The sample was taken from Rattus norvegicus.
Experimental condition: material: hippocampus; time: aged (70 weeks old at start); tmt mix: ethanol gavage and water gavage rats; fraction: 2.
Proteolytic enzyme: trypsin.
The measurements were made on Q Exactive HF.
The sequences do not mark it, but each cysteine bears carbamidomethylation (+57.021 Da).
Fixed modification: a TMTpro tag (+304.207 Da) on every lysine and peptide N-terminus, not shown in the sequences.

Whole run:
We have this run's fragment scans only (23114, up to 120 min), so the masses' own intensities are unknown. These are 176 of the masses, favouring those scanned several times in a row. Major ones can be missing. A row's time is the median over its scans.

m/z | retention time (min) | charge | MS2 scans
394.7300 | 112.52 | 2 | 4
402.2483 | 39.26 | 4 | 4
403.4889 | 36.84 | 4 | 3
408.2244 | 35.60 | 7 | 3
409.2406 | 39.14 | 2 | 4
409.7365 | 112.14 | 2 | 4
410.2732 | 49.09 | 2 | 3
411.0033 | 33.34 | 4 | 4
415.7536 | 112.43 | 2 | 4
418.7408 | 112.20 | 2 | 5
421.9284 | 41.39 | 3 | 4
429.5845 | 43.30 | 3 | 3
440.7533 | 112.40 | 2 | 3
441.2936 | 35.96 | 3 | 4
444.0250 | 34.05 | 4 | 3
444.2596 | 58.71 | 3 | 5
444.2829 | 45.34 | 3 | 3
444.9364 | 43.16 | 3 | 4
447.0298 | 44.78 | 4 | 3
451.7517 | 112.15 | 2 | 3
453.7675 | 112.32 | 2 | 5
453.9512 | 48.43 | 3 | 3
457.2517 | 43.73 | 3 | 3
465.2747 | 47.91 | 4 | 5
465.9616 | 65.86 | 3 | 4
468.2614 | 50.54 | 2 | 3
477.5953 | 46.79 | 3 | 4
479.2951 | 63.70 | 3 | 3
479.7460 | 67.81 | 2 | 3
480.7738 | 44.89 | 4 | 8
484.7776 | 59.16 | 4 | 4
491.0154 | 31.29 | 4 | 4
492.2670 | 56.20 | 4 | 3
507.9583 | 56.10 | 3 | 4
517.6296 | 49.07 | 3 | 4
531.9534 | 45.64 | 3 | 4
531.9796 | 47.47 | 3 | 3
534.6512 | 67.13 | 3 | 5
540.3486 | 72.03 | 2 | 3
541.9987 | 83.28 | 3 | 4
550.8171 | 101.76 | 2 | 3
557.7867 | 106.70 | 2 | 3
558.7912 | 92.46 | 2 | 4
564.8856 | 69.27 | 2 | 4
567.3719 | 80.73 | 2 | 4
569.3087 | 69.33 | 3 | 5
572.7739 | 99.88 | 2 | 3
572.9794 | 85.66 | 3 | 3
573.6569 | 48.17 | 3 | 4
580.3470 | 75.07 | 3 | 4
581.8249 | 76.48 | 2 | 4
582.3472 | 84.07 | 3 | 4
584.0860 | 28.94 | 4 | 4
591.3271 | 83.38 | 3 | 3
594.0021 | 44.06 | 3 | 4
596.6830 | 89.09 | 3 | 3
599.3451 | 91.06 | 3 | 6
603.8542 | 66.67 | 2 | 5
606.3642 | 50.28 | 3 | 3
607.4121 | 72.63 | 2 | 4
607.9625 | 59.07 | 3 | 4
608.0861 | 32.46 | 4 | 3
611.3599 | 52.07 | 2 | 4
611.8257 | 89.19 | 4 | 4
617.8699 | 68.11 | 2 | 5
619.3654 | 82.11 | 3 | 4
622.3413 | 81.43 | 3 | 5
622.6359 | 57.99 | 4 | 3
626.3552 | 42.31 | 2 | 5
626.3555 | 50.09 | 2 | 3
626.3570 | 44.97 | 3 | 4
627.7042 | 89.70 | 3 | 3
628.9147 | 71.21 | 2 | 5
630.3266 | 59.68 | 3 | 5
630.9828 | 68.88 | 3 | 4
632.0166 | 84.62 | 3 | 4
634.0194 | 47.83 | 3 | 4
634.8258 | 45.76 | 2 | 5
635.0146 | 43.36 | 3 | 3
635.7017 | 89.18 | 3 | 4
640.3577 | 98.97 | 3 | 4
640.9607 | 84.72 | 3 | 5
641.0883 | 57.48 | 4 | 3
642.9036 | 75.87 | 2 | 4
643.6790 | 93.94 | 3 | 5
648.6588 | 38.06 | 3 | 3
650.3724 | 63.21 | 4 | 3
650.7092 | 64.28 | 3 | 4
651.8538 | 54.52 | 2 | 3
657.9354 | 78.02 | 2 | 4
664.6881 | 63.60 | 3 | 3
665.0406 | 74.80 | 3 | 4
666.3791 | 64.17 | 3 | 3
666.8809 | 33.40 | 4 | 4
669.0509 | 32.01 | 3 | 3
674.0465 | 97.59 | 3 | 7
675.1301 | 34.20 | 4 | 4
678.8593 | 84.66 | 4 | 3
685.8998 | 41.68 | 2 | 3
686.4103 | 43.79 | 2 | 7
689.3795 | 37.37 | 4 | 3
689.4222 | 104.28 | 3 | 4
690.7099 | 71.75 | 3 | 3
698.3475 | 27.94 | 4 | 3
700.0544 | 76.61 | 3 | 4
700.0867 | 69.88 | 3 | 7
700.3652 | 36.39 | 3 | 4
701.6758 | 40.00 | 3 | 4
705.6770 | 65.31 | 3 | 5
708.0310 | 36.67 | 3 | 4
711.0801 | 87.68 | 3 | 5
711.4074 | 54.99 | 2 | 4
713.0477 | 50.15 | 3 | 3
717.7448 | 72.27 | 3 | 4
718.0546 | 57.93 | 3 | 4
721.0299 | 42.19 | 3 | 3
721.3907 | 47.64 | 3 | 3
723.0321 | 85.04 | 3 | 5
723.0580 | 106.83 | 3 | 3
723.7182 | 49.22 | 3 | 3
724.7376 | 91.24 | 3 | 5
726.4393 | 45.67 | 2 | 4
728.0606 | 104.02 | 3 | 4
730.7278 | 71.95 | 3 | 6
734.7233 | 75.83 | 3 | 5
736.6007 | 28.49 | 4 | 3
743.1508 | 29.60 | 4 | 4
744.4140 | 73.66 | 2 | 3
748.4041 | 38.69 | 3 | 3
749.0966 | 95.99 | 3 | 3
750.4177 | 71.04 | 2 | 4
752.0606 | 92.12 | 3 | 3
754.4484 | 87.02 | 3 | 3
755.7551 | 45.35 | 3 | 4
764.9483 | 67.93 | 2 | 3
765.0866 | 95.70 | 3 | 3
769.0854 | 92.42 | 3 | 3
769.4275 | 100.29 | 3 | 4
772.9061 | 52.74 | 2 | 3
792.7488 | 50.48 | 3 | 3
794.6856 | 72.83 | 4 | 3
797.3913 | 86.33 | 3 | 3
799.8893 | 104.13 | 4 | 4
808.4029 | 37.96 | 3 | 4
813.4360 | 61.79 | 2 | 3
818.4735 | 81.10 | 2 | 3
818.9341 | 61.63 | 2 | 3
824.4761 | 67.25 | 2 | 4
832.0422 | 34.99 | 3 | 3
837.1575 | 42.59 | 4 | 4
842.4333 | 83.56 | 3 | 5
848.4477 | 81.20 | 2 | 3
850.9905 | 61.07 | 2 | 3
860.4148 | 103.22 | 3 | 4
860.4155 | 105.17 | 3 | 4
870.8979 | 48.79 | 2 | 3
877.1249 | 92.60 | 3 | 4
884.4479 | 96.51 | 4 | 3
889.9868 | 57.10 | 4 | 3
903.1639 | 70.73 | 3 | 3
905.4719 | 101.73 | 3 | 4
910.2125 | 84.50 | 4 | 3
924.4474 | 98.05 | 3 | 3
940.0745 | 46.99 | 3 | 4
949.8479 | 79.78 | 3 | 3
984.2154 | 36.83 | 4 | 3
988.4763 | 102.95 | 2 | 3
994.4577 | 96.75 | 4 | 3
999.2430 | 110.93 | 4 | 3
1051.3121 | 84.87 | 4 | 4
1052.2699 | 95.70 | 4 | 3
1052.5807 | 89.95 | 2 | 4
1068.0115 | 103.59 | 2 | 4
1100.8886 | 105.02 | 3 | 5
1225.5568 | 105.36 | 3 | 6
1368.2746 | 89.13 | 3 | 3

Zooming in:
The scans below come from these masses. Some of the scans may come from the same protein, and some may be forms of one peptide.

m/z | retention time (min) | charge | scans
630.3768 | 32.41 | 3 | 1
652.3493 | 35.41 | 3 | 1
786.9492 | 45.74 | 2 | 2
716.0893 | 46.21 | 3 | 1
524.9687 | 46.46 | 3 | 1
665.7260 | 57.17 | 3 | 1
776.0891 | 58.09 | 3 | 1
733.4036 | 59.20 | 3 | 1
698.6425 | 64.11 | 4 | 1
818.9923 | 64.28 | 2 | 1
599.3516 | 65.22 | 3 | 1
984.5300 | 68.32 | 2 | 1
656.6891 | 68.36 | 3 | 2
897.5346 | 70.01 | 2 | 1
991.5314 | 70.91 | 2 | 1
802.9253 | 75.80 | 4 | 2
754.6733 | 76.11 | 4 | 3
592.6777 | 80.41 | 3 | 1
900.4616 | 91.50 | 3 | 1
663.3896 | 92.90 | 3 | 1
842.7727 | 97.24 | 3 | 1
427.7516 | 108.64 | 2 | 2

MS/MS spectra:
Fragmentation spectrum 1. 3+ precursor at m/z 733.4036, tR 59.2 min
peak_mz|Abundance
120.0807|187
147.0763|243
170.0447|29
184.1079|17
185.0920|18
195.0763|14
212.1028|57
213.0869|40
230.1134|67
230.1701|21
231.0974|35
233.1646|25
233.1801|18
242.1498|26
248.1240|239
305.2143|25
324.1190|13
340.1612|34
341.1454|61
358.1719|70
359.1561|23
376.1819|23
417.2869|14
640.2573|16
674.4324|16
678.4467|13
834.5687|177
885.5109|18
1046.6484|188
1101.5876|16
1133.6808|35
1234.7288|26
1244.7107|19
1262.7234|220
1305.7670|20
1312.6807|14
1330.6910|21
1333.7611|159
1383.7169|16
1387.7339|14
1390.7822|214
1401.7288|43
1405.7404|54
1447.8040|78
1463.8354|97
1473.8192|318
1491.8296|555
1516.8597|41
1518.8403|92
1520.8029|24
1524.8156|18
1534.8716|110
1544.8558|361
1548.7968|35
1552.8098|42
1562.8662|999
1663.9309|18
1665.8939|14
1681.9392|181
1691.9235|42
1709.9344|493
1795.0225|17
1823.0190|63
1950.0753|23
Peak annotations: imm(F) at 120.0807; y1 at 147.0763; int(PD-CO) at 185.0920; int(PD) at 213.0869; y2-H2O at 230.1134; y2-NH3 at 231.0974; int(IQ) at 242.1498; y2 at 248.1240; whole tag at 305.2143; y3-H2O at 358.1719; y3-NH3 at 359.1561; y3 at 376.1819; b2 at 834.5687; b4 at 1046.6484; b5 at 1133.6808; a6 at 1234.7288; b6-H2O at 1244.7107; b6 at 1262.7234; a7 at 1305.7670; b7 at 1333.7611; b8 at 1390.7822; a9 at 1463.8354; b9-H2O at 1473.8192; b9 at 1491.8296; a10 at 1534.8716; b10-H2O at 1544.8558; b10 at 1562.8662; a11 at 1681.9392; b11-H2O at 1691.9235; b11 at 1709.9344; a12 at 1795.0225; b12 at 1823.0190
Sequence: PKPDSEAGTAFIQTQ
Probability correct: 0.99

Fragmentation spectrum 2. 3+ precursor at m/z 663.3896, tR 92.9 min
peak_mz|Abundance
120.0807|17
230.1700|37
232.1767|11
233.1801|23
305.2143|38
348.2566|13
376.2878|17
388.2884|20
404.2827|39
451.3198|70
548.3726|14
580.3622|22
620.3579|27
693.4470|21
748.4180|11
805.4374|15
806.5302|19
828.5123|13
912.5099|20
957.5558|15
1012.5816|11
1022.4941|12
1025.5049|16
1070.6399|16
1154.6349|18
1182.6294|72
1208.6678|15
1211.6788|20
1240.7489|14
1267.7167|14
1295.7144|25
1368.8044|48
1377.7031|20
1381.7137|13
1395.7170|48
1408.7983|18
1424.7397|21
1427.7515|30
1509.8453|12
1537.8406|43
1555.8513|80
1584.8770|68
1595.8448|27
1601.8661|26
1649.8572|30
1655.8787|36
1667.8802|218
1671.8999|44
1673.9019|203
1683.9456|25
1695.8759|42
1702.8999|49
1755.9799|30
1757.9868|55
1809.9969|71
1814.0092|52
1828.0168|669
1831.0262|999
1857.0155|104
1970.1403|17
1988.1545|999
Peak annotations: whole tag at 305.2143; a1 at 376.2878; b1 at 404.2827; y1 at 451.3198; y2 at 580.3622; b3 at 620.3579; y3 at 693.4470; b4 at 748.4180; b5 at 805.4374; y4 at 806.5302; y5 at 957.5558; y6 at 1070.6399; a8 at 1154.6349; b8 at 1182.6294; y8 at 1240.7489; a9 at 1267.7167; b9 at 1295.7144; y9 at 1368.8044; b10 at 1408.7983; a11 at 1509.8453; b11 at 1537.8406; y11 at 1584.8770; precursor at 1988.1545
Sequence: VSEQGLIEILEK + a sodium ion in place of a proton (+21.982 Da) (site open)
Probability correct: 0.40
Alternative assignments: something else (confidence 0.60)

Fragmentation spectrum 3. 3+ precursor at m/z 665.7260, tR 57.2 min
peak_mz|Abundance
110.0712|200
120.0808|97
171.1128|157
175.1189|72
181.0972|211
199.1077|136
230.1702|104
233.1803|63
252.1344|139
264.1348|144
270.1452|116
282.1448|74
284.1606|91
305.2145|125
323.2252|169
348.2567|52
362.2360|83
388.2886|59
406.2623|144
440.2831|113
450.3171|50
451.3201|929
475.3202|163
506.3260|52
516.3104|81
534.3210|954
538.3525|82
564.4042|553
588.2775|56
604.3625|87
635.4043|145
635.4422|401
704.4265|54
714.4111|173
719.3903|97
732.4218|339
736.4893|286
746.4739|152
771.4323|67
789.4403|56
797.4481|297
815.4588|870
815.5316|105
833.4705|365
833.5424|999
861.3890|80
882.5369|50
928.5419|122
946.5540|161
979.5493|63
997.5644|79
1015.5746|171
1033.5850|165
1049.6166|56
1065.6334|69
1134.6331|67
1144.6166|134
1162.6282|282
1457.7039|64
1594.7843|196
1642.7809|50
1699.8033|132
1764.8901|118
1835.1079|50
Peak annotations: int(PT-CO) at 171.1128; int(PT-H2O) at 181.0972; int(PT) at 199.1077; int(PTA-H2O) at 252.1344; int(PTA) at 270.1452; whole tag at 305.2145; b1 at 406.2623; y1 at 451.3201; a2 at 506.3260; b2-H2O at 516.3104; b2 at 534.3210; y2 at 564.4042; y3 at 635.4422; a4 at 704.4265; b4-H2O at 714.4111; b4 at 732.4218; y4 at 736.4893; b5-H2O at 815.4588; y5-H2O at 815.5316; b5 at 833.4705; y5 at 833.5424; b6-H2O at 928.5419; b6 at 946.5540; b7-H2O at 1015.5746; b7 at 1033.5850; y7 at 1049.6166; a8 at 1134.6331; b8-H2O at 1144.6166; b8 at 1162.6282
Sequence: TQPTTLSEPTAIK
Probability correct: 0.99

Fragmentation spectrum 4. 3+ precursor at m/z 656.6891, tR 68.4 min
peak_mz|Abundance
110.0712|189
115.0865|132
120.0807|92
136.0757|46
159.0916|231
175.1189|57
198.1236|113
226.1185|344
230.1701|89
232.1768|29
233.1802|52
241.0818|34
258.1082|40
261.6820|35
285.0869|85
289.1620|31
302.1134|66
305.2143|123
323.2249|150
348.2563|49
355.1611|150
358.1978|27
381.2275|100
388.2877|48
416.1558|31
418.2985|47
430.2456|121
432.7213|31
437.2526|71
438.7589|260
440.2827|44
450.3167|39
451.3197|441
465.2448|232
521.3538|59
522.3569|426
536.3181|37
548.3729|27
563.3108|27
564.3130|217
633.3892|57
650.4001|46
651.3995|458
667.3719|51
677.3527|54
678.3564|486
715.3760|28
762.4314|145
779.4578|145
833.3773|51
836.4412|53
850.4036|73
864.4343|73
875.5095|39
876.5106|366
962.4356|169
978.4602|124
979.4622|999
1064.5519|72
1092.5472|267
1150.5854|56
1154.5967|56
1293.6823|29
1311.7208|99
Peak annotations: imm(W) at 159.0916; int(PQ-CO) at 198.1236; int(PQ) at 226.1185; int(QE) at 258.1082; y2^2+ at 261.6820; int(WD) at 302.1134; whole tag at 305.2143; int(PQE) at 355.1611; y4-H2O^2+ at 381.2275; int(NWD) at 416.1558; y5-NH3^2+ at 430.2456; a1 at 437.2526; y5^2+ at 438.7589; y1 at 451.3197; b1 at 465.2448; y2 at 522.3569; a2 at 536.3181; b2 at 564.3130; y3-H2O at 633.3892; y3 at 651.3995; b3 at 678.3564; y4-NH3 at 762.4314; y4 at 779.4578; a4 at 836.4412; b4 at 864.4343; y5 at 876.5106; b5-NH3 at 962.4356; b5 at 979.4622; a6 at 1064.5519; b6 at 1092.5472
Sequence: CVNWDLPQEAK
Probability correct: 0.99

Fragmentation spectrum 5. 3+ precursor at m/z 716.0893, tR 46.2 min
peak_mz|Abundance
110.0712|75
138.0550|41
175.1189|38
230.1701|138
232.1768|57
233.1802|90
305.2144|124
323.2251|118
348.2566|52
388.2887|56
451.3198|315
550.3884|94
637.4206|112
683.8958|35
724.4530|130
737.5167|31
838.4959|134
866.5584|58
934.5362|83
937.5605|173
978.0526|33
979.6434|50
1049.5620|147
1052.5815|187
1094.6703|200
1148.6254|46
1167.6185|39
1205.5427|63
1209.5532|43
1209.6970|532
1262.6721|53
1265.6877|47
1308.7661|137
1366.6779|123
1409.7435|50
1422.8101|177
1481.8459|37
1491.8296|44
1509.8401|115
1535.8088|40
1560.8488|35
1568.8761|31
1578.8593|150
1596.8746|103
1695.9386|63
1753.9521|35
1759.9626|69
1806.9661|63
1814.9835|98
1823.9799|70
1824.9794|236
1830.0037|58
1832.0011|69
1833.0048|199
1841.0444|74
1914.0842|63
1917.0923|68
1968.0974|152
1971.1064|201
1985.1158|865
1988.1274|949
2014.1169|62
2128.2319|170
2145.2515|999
Peak annotations: whole tag at 305.2144; y1 at 451.3198; y2 at 550.3884; y3 at 637.4206; y4 at 724.4530; b1 at 737.5167; y5 at 838.4959; b2 at 866.5584; y6 at 937.5605; b3 at 979.6434; y7 at 1052.5815; b4 at 1094.6703; y8 at 1167.6185; b5 at 1209.6970; b6 at 1308.7661; y10 at 1409.7435; b7 at 1422.8101; a8 at 1481.8459; b8-H2O at 1491.8296; b8 at 1509.8401; a9 at 1568.8761; b9-H2O at 1578.8593; b9 at 1596.8746; b10 at 1695.9386
Sequence: KELDDVNSSVK
Probability correct: 0.99

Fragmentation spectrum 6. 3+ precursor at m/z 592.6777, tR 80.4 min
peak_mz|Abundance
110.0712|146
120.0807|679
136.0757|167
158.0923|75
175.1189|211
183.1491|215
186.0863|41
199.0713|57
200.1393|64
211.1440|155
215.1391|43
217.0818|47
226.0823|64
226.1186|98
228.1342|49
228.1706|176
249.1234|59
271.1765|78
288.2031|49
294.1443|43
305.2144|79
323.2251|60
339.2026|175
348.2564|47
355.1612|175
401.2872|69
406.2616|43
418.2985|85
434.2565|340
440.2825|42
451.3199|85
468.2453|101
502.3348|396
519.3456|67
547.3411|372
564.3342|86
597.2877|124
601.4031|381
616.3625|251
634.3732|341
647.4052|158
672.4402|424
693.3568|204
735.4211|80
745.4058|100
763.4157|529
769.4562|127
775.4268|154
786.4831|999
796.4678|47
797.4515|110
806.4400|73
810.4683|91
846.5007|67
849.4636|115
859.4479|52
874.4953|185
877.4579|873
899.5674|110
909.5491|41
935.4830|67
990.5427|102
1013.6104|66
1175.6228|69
Peak annotations: y1-NH3 at 158.0923; y1 at 175.1189; int(NA) at 186.0863; int(SE-H2O) at 199.0713; int(NI-CO) at 200.1393; int(TL) at 215.1391; int(SE) at 217.0818; int(NI) at 228.1342; y2-NH3 at 271.1765; y2 at 288.2031; whole tag at 305.2144; y3 at 401.2872; a1 at 406.2616; b1 at 434.2565; y4 at 502.3348; a2 at 519.3456; b2 at 547.3411; y5 at 601.4031; b3-H2O at 616.3625; b3 at 634.3732; y6 at 672.4402; a4 at 735.4211; b4-H2O at 745.4058; b4 at 763.4157; y7-NH3 at 769.4562; y7 at 786.4831; a5 at 849.4636; b5-H2O at 859.4479; b5 at 877.4579; y8 at 899.5674; b6 at 990.5427; y9 at 1013.6104; b8 at 1175.6228
Sequence: ELSENINAVTLLR
Probability correct: 0.99

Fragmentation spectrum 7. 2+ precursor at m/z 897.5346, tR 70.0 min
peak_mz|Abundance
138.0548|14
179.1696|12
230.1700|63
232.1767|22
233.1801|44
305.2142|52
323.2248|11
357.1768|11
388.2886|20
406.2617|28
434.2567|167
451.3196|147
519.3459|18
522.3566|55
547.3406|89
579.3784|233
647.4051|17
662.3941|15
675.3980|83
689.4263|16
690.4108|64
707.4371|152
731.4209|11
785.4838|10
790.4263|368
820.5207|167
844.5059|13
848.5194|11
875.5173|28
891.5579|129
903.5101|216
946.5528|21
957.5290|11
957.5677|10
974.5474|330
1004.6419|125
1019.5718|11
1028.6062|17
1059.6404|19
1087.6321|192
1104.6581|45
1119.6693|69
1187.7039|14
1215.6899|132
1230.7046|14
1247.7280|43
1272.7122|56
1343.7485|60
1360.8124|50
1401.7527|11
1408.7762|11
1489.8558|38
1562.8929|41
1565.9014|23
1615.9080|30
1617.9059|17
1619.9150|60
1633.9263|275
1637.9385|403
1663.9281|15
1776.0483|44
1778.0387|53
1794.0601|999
Peak annotations: whole tag at 305.2142; int(LQD) at 357.1768; a1 at 406.2617; b1 at 434.2567; y1 at 451.3196; a2 at 519.3459; y2 at 522.3566; b2 at 547.3406; y3 at 579.3784; a3 at 647.4051; b3 at 675.3980; y4-H2O at 689.4263; y4-NH3 at 690.4108; y4 at 707.4371; b4 at 790.4263; y5 at 820.5207; a5 at 875.5173; y6 at 891.5579; b5 at 903.5101; a6 at 946.5528; b6-NH3 at 957.5290; b6 at 974.5474; y7 at 1004.6419; a7 at 1059.6404; b7 at 1087.6321; y8 at 1119.6693; b8 at 1215.6899; y9-NH3 at 1230.7046; y9 at 1247.7280; b9 at 1272.7122; b10 at 1343.7485; y10 at 1360.8124; precursor at 1794.0601
Sequence: ELQDLALQGAK
Probability correct: 0.99

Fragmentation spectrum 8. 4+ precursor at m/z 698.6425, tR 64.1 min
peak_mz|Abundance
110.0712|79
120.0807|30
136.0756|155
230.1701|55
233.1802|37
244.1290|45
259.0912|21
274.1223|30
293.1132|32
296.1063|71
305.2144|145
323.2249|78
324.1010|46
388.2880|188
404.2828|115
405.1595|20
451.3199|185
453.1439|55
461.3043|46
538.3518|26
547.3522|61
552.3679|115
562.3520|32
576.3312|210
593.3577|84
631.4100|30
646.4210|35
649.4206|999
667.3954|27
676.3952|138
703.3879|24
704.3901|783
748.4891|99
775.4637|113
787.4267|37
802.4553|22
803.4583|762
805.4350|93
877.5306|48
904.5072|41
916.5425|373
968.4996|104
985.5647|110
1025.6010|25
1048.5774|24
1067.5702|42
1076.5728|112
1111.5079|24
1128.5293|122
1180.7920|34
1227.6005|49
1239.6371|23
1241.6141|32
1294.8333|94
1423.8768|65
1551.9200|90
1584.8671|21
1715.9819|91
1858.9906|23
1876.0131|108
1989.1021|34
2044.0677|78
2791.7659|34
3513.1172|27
Peak annotations: imm(Y) at 136.0756; int(EE) at 259.0912; int(IC) at 274.1223; int(YE) at 293.1132; int(CY-CO) at 296.1063; whole tag at 305.2144; int(CY) at 324.1010; b1 at 404.2828; y1 at 451.3199; int(CYE) at 453.1439; b2 at 461.3043; int(NK) at 547.3522; y2 at 552.3679; b3 at 576.3312; y3-H2O at 631.4100; int(NKV) at 646.4210; y3 at 649.4206; a4 at 676.3952; b4 at 704.3901; y4 at 748.4891; a5 at 775.4637; b5 at 803.4583; int(EENK) at 805.4350; b6 at 916.5425; a7 at 1048.5774; b7 at 1076.5728; y5 at 1180.7920; b8 at 1239.6371; y6 at 1294.8333; y7 at 1423.8768; y9 at 1715.9819; y10-NH3 at 1858.9906; y10 at 1876.0131; y11 at 1989.1021; b12 at 2044.0677
Sequence: VGDQVICYEENKVPTK
Probability correct: 0.99

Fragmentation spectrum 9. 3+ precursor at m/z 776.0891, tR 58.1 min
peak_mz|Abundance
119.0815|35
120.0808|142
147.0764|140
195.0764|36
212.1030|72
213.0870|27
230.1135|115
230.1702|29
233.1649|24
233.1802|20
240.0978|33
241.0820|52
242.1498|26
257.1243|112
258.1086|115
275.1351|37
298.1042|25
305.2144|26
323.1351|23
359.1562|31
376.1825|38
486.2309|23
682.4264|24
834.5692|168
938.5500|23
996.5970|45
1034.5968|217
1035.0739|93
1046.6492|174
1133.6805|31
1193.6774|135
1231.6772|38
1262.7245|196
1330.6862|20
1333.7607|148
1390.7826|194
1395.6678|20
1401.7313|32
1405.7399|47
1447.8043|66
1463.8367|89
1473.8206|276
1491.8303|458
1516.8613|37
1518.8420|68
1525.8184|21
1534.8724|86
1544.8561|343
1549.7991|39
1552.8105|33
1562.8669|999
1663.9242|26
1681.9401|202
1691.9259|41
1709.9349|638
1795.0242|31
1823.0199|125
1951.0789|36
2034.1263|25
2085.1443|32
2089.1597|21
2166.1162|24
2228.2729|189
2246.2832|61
Against scan 1, the neutral mass is about 128.06 Da heavier. The peaks in common include that scan's b6, b7, b8, b9, b10, b11, b12 and y1. Shifted by that mass: that scan's y2 to 376.1825 (y3 here).
Peak annotations: imm(F) at 120.0808; y1 at 147.0764; int(QT-H2O) at 212.1030; int(PD) at 213.0870; int(QT) at 230.1135; int(IQ) at 242.1498; y2-H2O at 257.1243; y2-NH3 at 258.1086; y2 at 275.1351; whole tag at 305.2144; y3-NH3 at 359.1562; y3 at 376.1825; y4-H2O at 486.2309; b2 at 834.5692; b4 at 1046.6492; b5 at 1133.6805; b6 at 1262.7245; b7 at 1333.7607; b8 at 1390.7826; a9 at 1463.8367; b9-H2O at 1473.8206; b9 at 1491.8303; a10 at 1534.8724; b10-H2O at 1544.8561; b10 at 1562.8669; a11 at 1681.9401; b11-H2O at 1691.9259; b11 at 1709.9349; a12 at 1795.0242; b12 at 1823.0199; b13 at 1951.0789; b14-H2O at 2034.1263
Sequence: PKPDSEAGTAFIQTQQ
Probability correct: 0.99

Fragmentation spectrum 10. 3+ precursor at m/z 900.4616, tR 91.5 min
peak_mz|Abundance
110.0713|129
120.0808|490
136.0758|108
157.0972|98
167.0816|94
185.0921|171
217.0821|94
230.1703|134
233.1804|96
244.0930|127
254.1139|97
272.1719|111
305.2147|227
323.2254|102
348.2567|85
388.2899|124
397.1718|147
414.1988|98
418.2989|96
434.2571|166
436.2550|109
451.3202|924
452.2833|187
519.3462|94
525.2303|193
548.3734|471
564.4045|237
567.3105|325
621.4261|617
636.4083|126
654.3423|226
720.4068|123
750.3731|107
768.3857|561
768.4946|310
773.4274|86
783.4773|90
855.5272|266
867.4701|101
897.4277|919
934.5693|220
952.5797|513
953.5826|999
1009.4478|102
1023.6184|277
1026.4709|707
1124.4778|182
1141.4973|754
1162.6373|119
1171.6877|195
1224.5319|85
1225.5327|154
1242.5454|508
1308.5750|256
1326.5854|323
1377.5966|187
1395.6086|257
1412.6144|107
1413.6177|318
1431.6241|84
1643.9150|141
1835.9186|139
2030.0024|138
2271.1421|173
Peak annotations: imm(F) at 120.0808; int(PS-CO) at 157.0972; int(PS-H2O) at 167.0816; int(PS) at 185.0921; int(DT) at 217.0821; int(NE) at 244.0930; whole tag at 305.2147; y1 at 451.3202; b1 at 452.2833; y2 at 564.4045; b2 at 567.3105; y3 at 621.4261; b3 at 654.3423; b4-H2O at 750.3731; b4 at 768.3857; y4 at 768.4946; y5 at 855.5272; b5 at 897.4277; y6-H2O at 934.5693; y6 at 952.5797; b6-NH3 at 1009.4478; y7 at 1023.6184; b6 at 1026.4709; b7-NH3 at 1124.4778; b7 at 1141.4973; b8-H2O at 1224.5319; b8 at 1242.5454; b10-H2O at 1412.6144
Sequence: FDSNEEDTTSVFAPSFGLK
Probability correct: 0.99

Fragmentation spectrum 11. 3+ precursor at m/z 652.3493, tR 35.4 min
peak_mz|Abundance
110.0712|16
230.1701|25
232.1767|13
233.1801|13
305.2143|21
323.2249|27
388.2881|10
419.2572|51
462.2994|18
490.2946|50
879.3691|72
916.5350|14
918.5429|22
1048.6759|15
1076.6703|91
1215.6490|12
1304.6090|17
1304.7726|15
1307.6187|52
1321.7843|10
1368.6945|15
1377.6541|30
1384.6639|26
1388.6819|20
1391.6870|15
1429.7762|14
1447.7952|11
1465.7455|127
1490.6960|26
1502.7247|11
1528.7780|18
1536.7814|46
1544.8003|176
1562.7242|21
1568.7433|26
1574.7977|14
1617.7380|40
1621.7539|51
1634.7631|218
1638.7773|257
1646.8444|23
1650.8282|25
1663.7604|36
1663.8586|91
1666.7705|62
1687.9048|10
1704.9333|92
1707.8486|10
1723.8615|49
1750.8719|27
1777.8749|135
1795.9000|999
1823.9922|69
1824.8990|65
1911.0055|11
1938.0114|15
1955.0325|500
Peak annotations: whole tag at 305.2143; b1 at 419.2572; a2 at 462.2994; b2 at 490.2946; y7 at 879.3691; a5 at 1048.6759; b5 at 1076.6703; b7 at 1304.7726; y9 at 1368.6945; y10 at 1465.7455; y11 at 1536.7814; b10-NH3 at 1687.9048; b10 at 1704.9333; precursor at 1955.0325
Sequence: NAPGKPMREDTM
Probability correct: 0.90

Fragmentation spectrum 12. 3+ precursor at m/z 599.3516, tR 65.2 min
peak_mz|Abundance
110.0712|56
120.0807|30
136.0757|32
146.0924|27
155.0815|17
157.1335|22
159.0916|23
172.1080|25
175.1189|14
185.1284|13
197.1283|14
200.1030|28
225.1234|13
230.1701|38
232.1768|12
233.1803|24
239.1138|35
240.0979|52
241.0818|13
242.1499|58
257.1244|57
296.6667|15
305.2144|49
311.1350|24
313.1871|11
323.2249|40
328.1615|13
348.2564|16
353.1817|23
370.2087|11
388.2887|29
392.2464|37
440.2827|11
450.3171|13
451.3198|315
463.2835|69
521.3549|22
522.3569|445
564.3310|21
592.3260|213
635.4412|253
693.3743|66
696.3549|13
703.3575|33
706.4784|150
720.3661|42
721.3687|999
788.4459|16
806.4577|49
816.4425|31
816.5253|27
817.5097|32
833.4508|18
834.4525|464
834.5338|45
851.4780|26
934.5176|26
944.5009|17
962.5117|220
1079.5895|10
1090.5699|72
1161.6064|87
Peak annotations: int(AL-CO) at 157.1335; int(QA-CO) at 172.1080; int(AL) at 185.1284; int(QA) at 200.1030; int(LQ) at 242.1499; int(QQ) at 257.1244; whole tag at 305.2144; int(QAL) at 313.1871; int(QQA) at 328.1615; int(LQQ) at 370.2087; b1 at 392.2464; y1 at 451.3198; b2 at 463.2835; y2 at 522.3569; a3 at 564.3310; b3 at 592.3260; y3 at 635.4412; a4 at 693.3743; b4-H2O at 703.3575; y4 at 706.4784; b4 at 721.3687; a5 at 806.4577; b5-H2O at 816.4425; y5-NH3 at 817.5097; b5 at 834.4525; y5 at 834.5338; a6 at 934.5176; b6-H2O at 944.5009; b6 at 962.5117; b7 at 1090.5699; b8 at 1161.6064
Sequence: SAEELQQALAK
Probability correct: 0.99

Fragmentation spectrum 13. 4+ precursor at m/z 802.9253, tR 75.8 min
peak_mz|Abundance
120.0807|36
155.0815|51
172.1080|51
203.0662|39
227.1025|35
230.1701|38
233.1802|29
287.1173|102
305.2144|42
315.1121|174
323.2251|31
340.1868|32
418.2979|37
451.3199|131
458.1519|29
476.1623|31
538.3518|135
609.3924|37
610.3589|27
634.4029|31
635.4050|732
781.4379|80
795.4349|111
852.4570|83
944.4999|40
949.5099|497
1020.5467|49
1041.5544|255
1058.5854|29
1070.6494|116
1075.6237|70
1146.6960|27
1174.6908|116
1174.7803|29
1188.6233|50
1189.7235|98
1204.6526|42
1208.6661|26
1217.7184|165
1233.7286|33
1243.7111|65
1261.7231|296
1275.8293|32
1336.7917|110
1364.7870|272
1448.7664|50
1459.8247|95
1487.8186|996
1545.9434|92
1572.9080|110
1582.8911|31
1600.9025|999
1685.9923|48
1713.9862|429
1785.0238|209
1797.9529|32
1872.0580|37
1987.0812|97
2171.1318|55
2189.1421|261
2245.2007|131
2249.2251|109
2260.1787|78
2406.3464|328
Peak annotations: imm(F) at 120.0807; int(PG) at 155.0815; int(SD) at 203.0662; int(PE) at 227.1025; whole tag at 305.2144; int(PGC) at 315.1121; int(PEL) at 340.1868; y1 at 451.3199; y2 at 538.3518; y3 at 635.4050; y4 at 795.4349; y5 at 852.4570; y6 at 949.5099; y7 at 1020.5467; b6 at 1075.6237; a7 at 1146.6960; b7 at 1174.6908; a8 at 1233.7286; b8-H2O at 1243.7111; b8 at 1261.7231; a10 at 1459.8247; b10 at 1487.8186; a11 at 1572.9080; b11-H2O at 1582.8911; b11 at 1600.9025; a12 at 1685.9923; b12 at 1713.9862; b13 at 1785.0238; b14 at 1872.0580; b15 at 1987.0812; b17-H2O at 2171.1318; b17 at 2189.1421; b18 at 2260.1787
Sequence: RPLFQEVSPELLASDSDAPGCPSK
Probability correct: 0.99

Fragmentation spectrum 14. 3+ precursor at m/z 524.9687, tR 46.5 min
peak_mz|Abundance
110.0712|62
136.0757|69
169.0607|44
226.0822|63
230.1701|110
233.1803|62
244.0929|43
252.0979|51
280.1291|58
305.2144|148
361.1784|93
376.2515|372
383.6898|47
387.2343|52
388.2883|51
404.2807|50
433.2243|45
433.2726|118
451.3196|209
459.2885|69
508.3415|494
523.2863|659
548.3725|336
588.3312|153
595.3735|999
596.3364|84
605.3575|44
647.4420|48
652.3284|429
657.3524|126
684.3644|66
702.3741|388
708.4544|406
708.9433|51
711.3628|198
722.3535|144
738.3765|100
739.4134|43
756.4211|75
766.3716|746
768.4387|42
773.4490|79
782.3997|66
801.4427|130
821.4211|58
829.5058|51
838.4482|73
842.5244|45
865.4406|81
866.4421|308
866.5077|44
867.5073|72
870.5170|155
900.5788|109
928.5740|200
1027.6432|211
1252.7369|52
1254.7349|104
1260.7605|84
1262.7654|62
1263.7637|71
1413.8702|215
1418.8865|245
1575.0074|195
Peak annotations: int(EN-H2O) at 226.0822; int(EN) at 244.0929; whole tag at 305.2144; b1 at 376.2515; y1 at 451.3196; b2-CH4SO at 459.2885; y2 at 508.3415; b2 at 523.2863; b3-CH4SO at 588.3312; y3 at 595.3735; b3 at 652.3284; b4-CH4SO at 702.3741; y4 at 708.4544; a4 at 738.3765; b4 at 766.3716; b5-CH4SO at 801.4427; b5 at 865.4406
Sequence: AM(ox)ENVLSGK
Probability correct: 0.99

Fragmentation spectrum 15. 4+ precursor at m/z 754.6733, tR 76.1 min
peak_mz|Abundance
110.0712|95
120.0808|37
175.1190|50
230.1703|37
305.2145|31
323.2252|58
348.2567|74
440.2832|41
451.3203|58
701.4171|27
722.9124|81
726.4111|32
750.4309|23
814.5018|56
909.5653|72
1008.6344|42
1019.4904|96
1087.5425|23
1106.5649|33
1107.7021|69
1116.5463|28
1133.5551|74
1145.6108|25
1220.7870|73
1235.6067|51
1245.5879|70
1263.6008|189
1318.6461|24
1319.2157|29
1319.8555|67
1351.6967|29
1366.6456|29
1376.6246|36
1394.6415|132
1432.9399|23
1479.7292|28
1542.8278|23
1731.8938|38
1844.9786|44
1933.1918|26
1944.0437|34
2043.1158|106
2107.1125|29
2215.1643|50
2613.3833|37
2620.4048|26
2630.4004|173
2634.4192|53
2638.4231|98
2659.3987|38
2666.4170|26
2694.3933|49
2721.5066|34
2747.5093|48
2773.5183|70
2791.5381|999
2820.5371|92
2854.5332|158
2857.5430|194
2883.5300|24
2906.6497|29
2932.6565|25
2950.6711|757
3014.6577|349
Peak annotations: imm(F) at 120.0808; y1 at 175.1190; whole tag at 305.2145; b3 at 909.5653; b4 at 1008.6344; y10-CH4SO at 1019.4904; b5 at 1107.7021; b6 at 1220.7870; b7 at 1319.8555; b8 at 1432.9399; y16-CH4SO at 1731.8938; y17-CH4SO at 1844.9786; b12 at 1933.1918; y18-CH4SO at 1944.0437; y19-CH4SO at 2043.1158; y19 at 2107.1125; y21-CH4SO at 2215.1643
Sequence: KGDVVIVLTGWRPGSGFTNTM(ox)R
Probability correct: 0.90

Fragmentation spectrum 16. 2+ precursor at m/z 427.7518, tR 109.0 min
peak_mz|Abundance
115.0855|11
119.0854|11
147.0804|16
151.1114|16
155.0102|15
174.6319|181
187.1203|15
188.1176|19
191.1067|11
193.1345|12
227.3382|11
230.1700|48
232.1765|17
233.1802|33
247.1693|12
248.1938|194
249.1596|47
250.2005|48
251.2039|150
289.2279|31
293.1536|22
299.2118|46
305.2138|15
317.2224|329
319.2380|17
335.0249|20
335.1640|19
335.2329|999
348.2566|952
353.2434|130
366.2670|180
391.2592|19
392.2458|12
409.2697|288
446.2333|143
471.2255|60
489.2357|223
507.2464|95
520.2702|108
Peak annotations: none
Sequence: none found

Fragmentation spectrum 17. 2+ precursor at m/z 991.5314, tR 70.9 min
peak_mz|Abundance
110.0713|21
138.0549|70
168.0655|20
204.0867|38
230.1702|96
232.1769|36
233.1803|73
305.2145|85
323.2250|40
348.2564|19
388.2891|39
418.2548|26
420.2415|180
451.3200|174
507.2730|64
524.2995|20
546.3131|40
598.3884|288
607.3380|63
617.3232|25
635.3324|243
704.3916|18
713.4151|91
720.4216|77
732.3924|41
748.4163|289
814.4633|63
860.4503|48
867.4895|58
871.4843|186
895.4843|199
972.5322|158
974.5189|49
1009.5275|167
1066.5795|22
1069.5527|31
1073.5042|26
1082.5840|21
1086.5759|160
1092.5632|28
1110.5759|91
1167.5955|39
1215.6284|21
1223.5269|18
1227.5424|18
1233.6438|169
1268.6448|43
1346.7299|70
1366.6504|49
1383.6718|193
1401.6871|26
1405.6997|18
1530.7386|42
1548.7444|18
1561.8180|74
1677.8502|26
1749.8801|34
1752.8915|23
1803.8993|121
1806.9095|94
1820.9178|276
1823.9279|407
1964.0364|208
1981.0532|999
Peak annotations: none
Sequence: unidentified

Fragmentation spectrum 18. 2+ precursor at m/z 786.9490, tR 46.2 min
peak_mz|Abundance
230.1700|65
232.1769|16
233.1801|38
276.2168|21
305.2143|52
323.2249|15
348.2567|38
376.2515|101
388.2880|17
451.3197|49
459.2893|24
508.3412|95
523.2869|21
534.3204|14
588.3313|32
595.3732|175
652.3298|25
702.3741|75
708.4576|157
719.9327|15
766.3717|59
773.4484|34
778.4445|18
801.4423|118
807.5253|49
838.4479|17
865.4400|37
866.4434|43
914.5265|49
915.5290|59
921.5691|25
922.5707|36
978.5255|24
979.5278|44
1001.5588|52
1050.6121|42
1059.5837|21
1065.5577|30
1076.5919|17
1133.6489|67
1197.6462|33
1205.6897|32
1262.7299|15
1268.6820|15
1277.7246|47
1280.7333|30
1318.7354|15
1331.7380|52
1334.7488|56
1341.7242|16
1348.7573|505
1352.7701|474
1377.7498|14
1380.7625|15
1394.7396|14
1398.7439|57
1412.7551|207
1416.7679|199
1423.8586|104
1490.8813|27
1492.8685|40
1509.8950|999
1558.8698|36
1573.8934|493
Same neutral mass as scan 14, in a different charge state and at about the same time. The peaks in common include that scan's b2, b3, b4, b5, y1, y2, y3 and y4.
Peak annotations: whole tag at 305.2143; a1 at 348.2567; b1 at 376.2515; y1 at 451.3197; b2-CH4SO at 459.2893; y2 at 508.3412; b2 at 523.2869; b3-CH4SO at 588.3313; y3 at 595.3732; b3 at 652.3298; b4-CH4SO at 702.3741; y4 at 708.4576; b4 at 766.3717; b5-CH4SO at 801.4423; y5 at 807.5253; b5 at 865.4400; b6-CH4SO at 914.5265; y6 at 921.5691; b6 at 978.5255; b7-CH4SO at 1001.5588; y7 at 1050.6121; b7 at 1065.5577; y8-CH4SO at 1133.6489; y8 at 1197.6462
Sequence: AM(ox)ENVLSGK
Probability correct: 0.99

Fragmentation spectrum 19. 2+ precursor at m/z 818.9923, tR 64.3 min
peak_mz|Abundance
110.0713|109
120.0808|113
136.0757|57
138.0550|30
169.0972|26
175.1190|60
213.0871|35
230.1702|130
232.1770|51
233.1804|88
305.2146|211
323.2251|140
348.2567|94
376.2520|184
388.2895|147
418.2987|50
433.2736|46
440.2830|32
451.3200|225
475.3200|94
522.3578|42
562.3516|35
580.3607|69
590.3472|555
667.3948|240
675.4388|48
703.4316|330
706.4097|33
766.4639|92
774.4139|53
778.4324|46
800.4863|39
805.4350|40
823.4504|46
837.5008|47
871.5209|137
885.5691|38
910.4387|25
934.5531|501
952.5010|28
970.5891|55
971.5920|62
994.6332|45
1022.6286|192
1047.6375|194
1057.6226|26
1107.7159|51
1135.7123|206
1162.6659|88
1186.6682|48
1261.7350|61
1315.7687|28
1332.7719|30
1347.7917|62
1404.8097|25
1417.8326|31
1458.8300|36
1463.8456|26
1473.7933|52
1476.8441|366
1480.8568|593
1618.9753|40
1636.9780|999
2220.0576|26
Peak annotations: int(PA) at 169.0972; whole tag at 305.2146; a1 at 348.2567; b1 at 376.2520; y1 at 451.3200; b2 at 475.3200; a3 at 562.3516; y2 at 580.3607; b3 at 590.3472; y3 at 667.3948; a4 at 675.4388; b4 at 703.4316; y4 at 766.4639; b5 at 800.4863; y5 at 837.5008; b6 at 871.5209; y6 at 934.5531; b7 at 970.5891; b7 iso1 at 971.5920; y7 at 1047.6375; b8 at 1057.6226; y8 at 1162.6659; b9 at 1186.6682; y9 at 1261.7350; precursor at 1636.9780
Sequence: AVDLPAVSEK
Probability correct: 0.99

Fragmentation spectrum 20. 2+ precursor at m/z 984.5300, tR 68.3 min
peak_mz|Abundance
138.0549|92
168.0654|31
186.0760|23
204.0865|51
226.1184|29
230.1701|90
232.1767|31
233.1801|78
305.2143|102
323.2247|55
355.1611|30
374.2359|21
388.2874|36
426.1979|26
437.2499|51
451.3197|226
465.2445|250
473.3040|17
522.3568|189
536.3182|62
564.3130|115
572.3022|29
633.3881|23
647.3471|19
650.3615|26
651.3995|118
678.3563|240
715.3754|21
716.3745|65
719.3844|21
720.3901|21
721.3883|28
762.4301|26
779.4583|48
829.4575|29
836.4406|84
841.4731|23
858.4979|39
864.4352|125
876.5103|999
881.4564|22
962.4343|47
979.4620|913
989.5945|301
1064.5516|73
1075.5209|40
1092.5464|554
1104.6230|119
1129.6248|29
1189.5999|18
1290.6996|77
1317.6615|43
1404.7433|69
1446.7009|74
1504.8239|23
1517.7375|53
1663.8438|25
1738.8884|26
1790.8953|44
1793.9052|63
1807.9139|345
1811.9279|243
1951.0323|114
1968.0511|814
The same neutral mass as scan 4, in a different charge state and at about the same time. Shared peaks include that scan's b4, b5, b6, y1, y2, y3, y4 and y5.
Peak annotations: int(PQ) at 226.1184; whole tag at 305.2143; int(PQE) at 355.1611; int(PQEA) at 426.1979; a1 at 437.2499; y1 at 451.3197; b1 at 465.2445; y2 at 522.3568; a2 at 536.3182; b2 at 564.3130; y3-H2O at 633.3881; a3 at 650.3615; y3 at 651.3995; b3 at 678.3563; y4-NH3 at 762.4301; y4 at 779.4583; a4 at 836.4406; y5-H2O at 858.4979; b4 at 864.4352; y5 at 876.5103; b5-NH3 at 962.4343; b5 at 979.4620; y6 at 989.5945; a6 at 1064.5516; b6-NH3 at 1075.5209; b6 at 1092.5464; y7 at 1104.6230; b7 at 1189.5999; y8 at 1290.6996; b8 at 1317.6615; y9 at 1404.7433; b9 at 1446.7009; b10 at 1517.7375; precursor at 1968.0511
Sequence: CVNWDLPQEAK
Probability correct: 0.99

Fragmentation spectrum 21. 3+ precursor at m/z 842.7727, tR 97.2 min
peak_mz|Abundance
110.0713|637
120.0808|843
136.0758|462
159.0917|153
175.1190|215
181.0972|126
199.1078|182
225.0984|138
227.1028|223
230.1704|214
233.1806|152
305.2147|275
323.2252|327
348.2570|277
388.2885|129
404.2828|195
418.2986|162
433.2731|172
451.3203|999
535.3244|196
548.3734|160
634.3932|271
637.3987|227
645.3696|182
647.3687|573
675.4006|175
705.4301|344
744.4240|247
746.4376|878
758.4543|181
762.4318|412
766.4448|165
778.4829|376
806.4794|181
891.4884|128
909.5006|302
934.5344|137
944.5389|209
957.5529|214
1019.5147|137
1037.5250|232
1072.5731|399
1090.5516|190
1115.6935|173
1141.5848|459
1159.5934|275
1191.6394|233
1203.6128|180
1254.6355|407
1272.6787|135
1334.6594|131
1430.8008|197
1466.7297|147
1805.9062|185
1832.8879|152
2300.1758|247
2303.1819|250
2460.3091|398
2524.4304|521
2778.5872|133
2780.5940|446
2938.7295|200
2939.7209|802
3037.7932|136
Peak annotations: imm(F) at 120.0808; imm(Y) at 136.0758; imm(W) at 159.0917; whole tag at 305.2147; b1 at 433.2731; y1 at 451.3203; y2 at 637.3987; b3 at 675.4006; b4-H2O at 744.4240; b4 at 762.4318; y3 at 766.4448; b5-H2O at 891.4884; b5 at 909.5006; b6 at 1072.5731; b7-H2O at 1141.5848; b7 at 1159.5934; y7 at 1254.6355; b8 at 1272.6787
Sequence: QELSFYSIPEFDEWK
Probability correct: 0.99

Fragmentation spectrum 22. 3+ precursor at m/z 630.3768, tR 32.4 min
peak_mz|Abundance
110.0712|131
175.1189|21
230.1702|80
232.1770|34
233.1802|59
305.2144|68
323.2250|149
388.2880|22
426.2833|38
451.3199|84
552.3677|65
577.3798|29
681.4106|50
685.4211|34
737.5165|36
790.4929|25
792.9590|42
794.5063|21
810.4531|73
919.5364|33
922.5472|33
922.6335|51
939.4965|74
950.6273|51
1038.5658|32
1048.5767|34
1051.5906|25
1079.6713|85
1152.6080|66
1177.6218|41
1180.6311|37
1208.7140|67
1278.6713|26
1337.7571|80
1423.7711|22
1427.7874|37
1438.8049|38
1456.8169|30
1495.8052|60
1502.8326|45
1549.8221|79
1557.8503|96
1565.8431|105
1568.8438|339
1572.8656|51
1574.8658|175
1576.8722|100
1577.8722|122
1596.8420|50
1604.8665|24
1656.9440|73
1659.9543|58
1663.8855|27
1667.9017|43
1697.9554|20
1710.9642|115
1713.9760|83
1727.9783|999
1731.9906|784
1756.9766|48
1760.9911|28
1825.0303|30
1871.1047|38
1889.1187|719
Peak annotations: whole tag at 305.2144; b2^2+ at 426.2833; y1 at 451.3199; y2 at 552.3677; y3 at 681.4106; b1 at 737.5165; y4 at 810.4531; y6 at 1038.5658; b4 at 1079.6713; y7 at 1152.6080; b5 at 1208.7140; b6 at 1337.7571; b7 at 1438.8049; precursor at 1889.1187
Sequence: KNLDEETK
Probability correct: 0.90

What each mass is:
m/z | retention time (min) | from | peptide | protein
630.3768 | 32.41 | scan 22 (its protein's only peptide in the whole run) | KNLDEETK | Cep164 (rests on one peptide)
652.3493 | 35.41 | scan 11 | NAPGKPMREDTM | Dmd
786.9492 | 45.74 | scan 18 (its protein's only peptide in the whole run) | AM(ox)ENVLSGK | Ndufa2 (rests on one peptide)
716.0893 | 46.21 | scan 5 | KELDDVNSSVK | Golga4
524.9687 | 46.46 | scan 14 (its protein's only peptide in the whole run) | AM(ox)ENVLSGK | Ndufa2 (rests on one peptide)
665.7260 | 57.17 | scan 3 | TQPTTLSEPTAIK | Dmd
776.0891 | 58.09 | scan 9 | PKPDSEAGTAFIQTQQ | Pkm
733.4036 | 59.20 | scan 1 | PKPDSEAGTAFIQTQ | Pkm
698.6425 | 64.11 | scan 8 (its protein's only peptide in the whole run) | VGDQVICYEENKVPTK | Mtif2 (rests on one peptide)
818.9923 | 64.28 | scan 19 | AVDLPAVSEK | Pkm
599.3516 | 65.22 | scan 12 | SAEELQQALAK | Golga4
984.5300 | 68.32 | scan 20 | CVNWDLPQEAK | Pik3c3
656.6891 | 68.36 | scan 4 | CVNWDLPQEAK | Pik3c3
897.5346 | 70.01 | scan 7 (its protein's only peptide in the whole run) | ELQDLALQGAK | Chga (rests on one peptide)
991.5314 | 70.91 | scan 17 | unlabelled | -
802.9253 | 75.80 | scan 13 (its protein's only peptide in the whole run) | RPLFQEVSPELLASDSDAPGCPSK | Magee1 (rests on one peptide)
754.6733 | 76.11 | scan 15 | KGDVVIVLTGWRPGSGFTNTM(ox)R | Pkm
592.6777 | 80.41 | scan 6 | ELSENINAVTLLR | Golga4
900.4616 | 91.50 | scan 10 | FDSNEEDTTSVFAPSFGLK | Top2b
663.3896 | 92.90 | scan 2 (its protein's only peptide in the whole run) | VSEQGLIEILEK and a sodium ion in place of a proton (+21.982 Da), position not fixed by the fragments (only a guess) | Pdcd5, if the peptide is right (rests on one peptide)
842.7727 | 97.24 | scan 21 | QELSFYSIPEFDEWK | Top2b
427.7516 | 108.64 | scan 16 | unlabelled | -

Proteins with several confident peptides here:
- Scans 1, 9, 15 and 19: 4 peptides of Pyruvate kinase PKM (Pkm, P11980). These scans cover residues 2-17, 215-224 and 505-526 of its 531 residues.
- Scans 3 and 11: 2 peptides of Dystrophin (Dmd, P11530). These scans cover residues 856-868 and 3666-3677 of its 3677 residues.
- Scans 5, 6 and 12: 3 peptides of Golgin subfamily A member 4 (Golga4, Q5U4E6). These scans cover residues 835-845, 1388-1400 and 1640-1650 of its 2259 residues.
- Scans 10 and 21: 2 peptides of DNA topoisomerase 2 (Top2b, A0A8I5Y7L4). These scans cover residues 594-608 and 1451-1469 of its 1614 residues.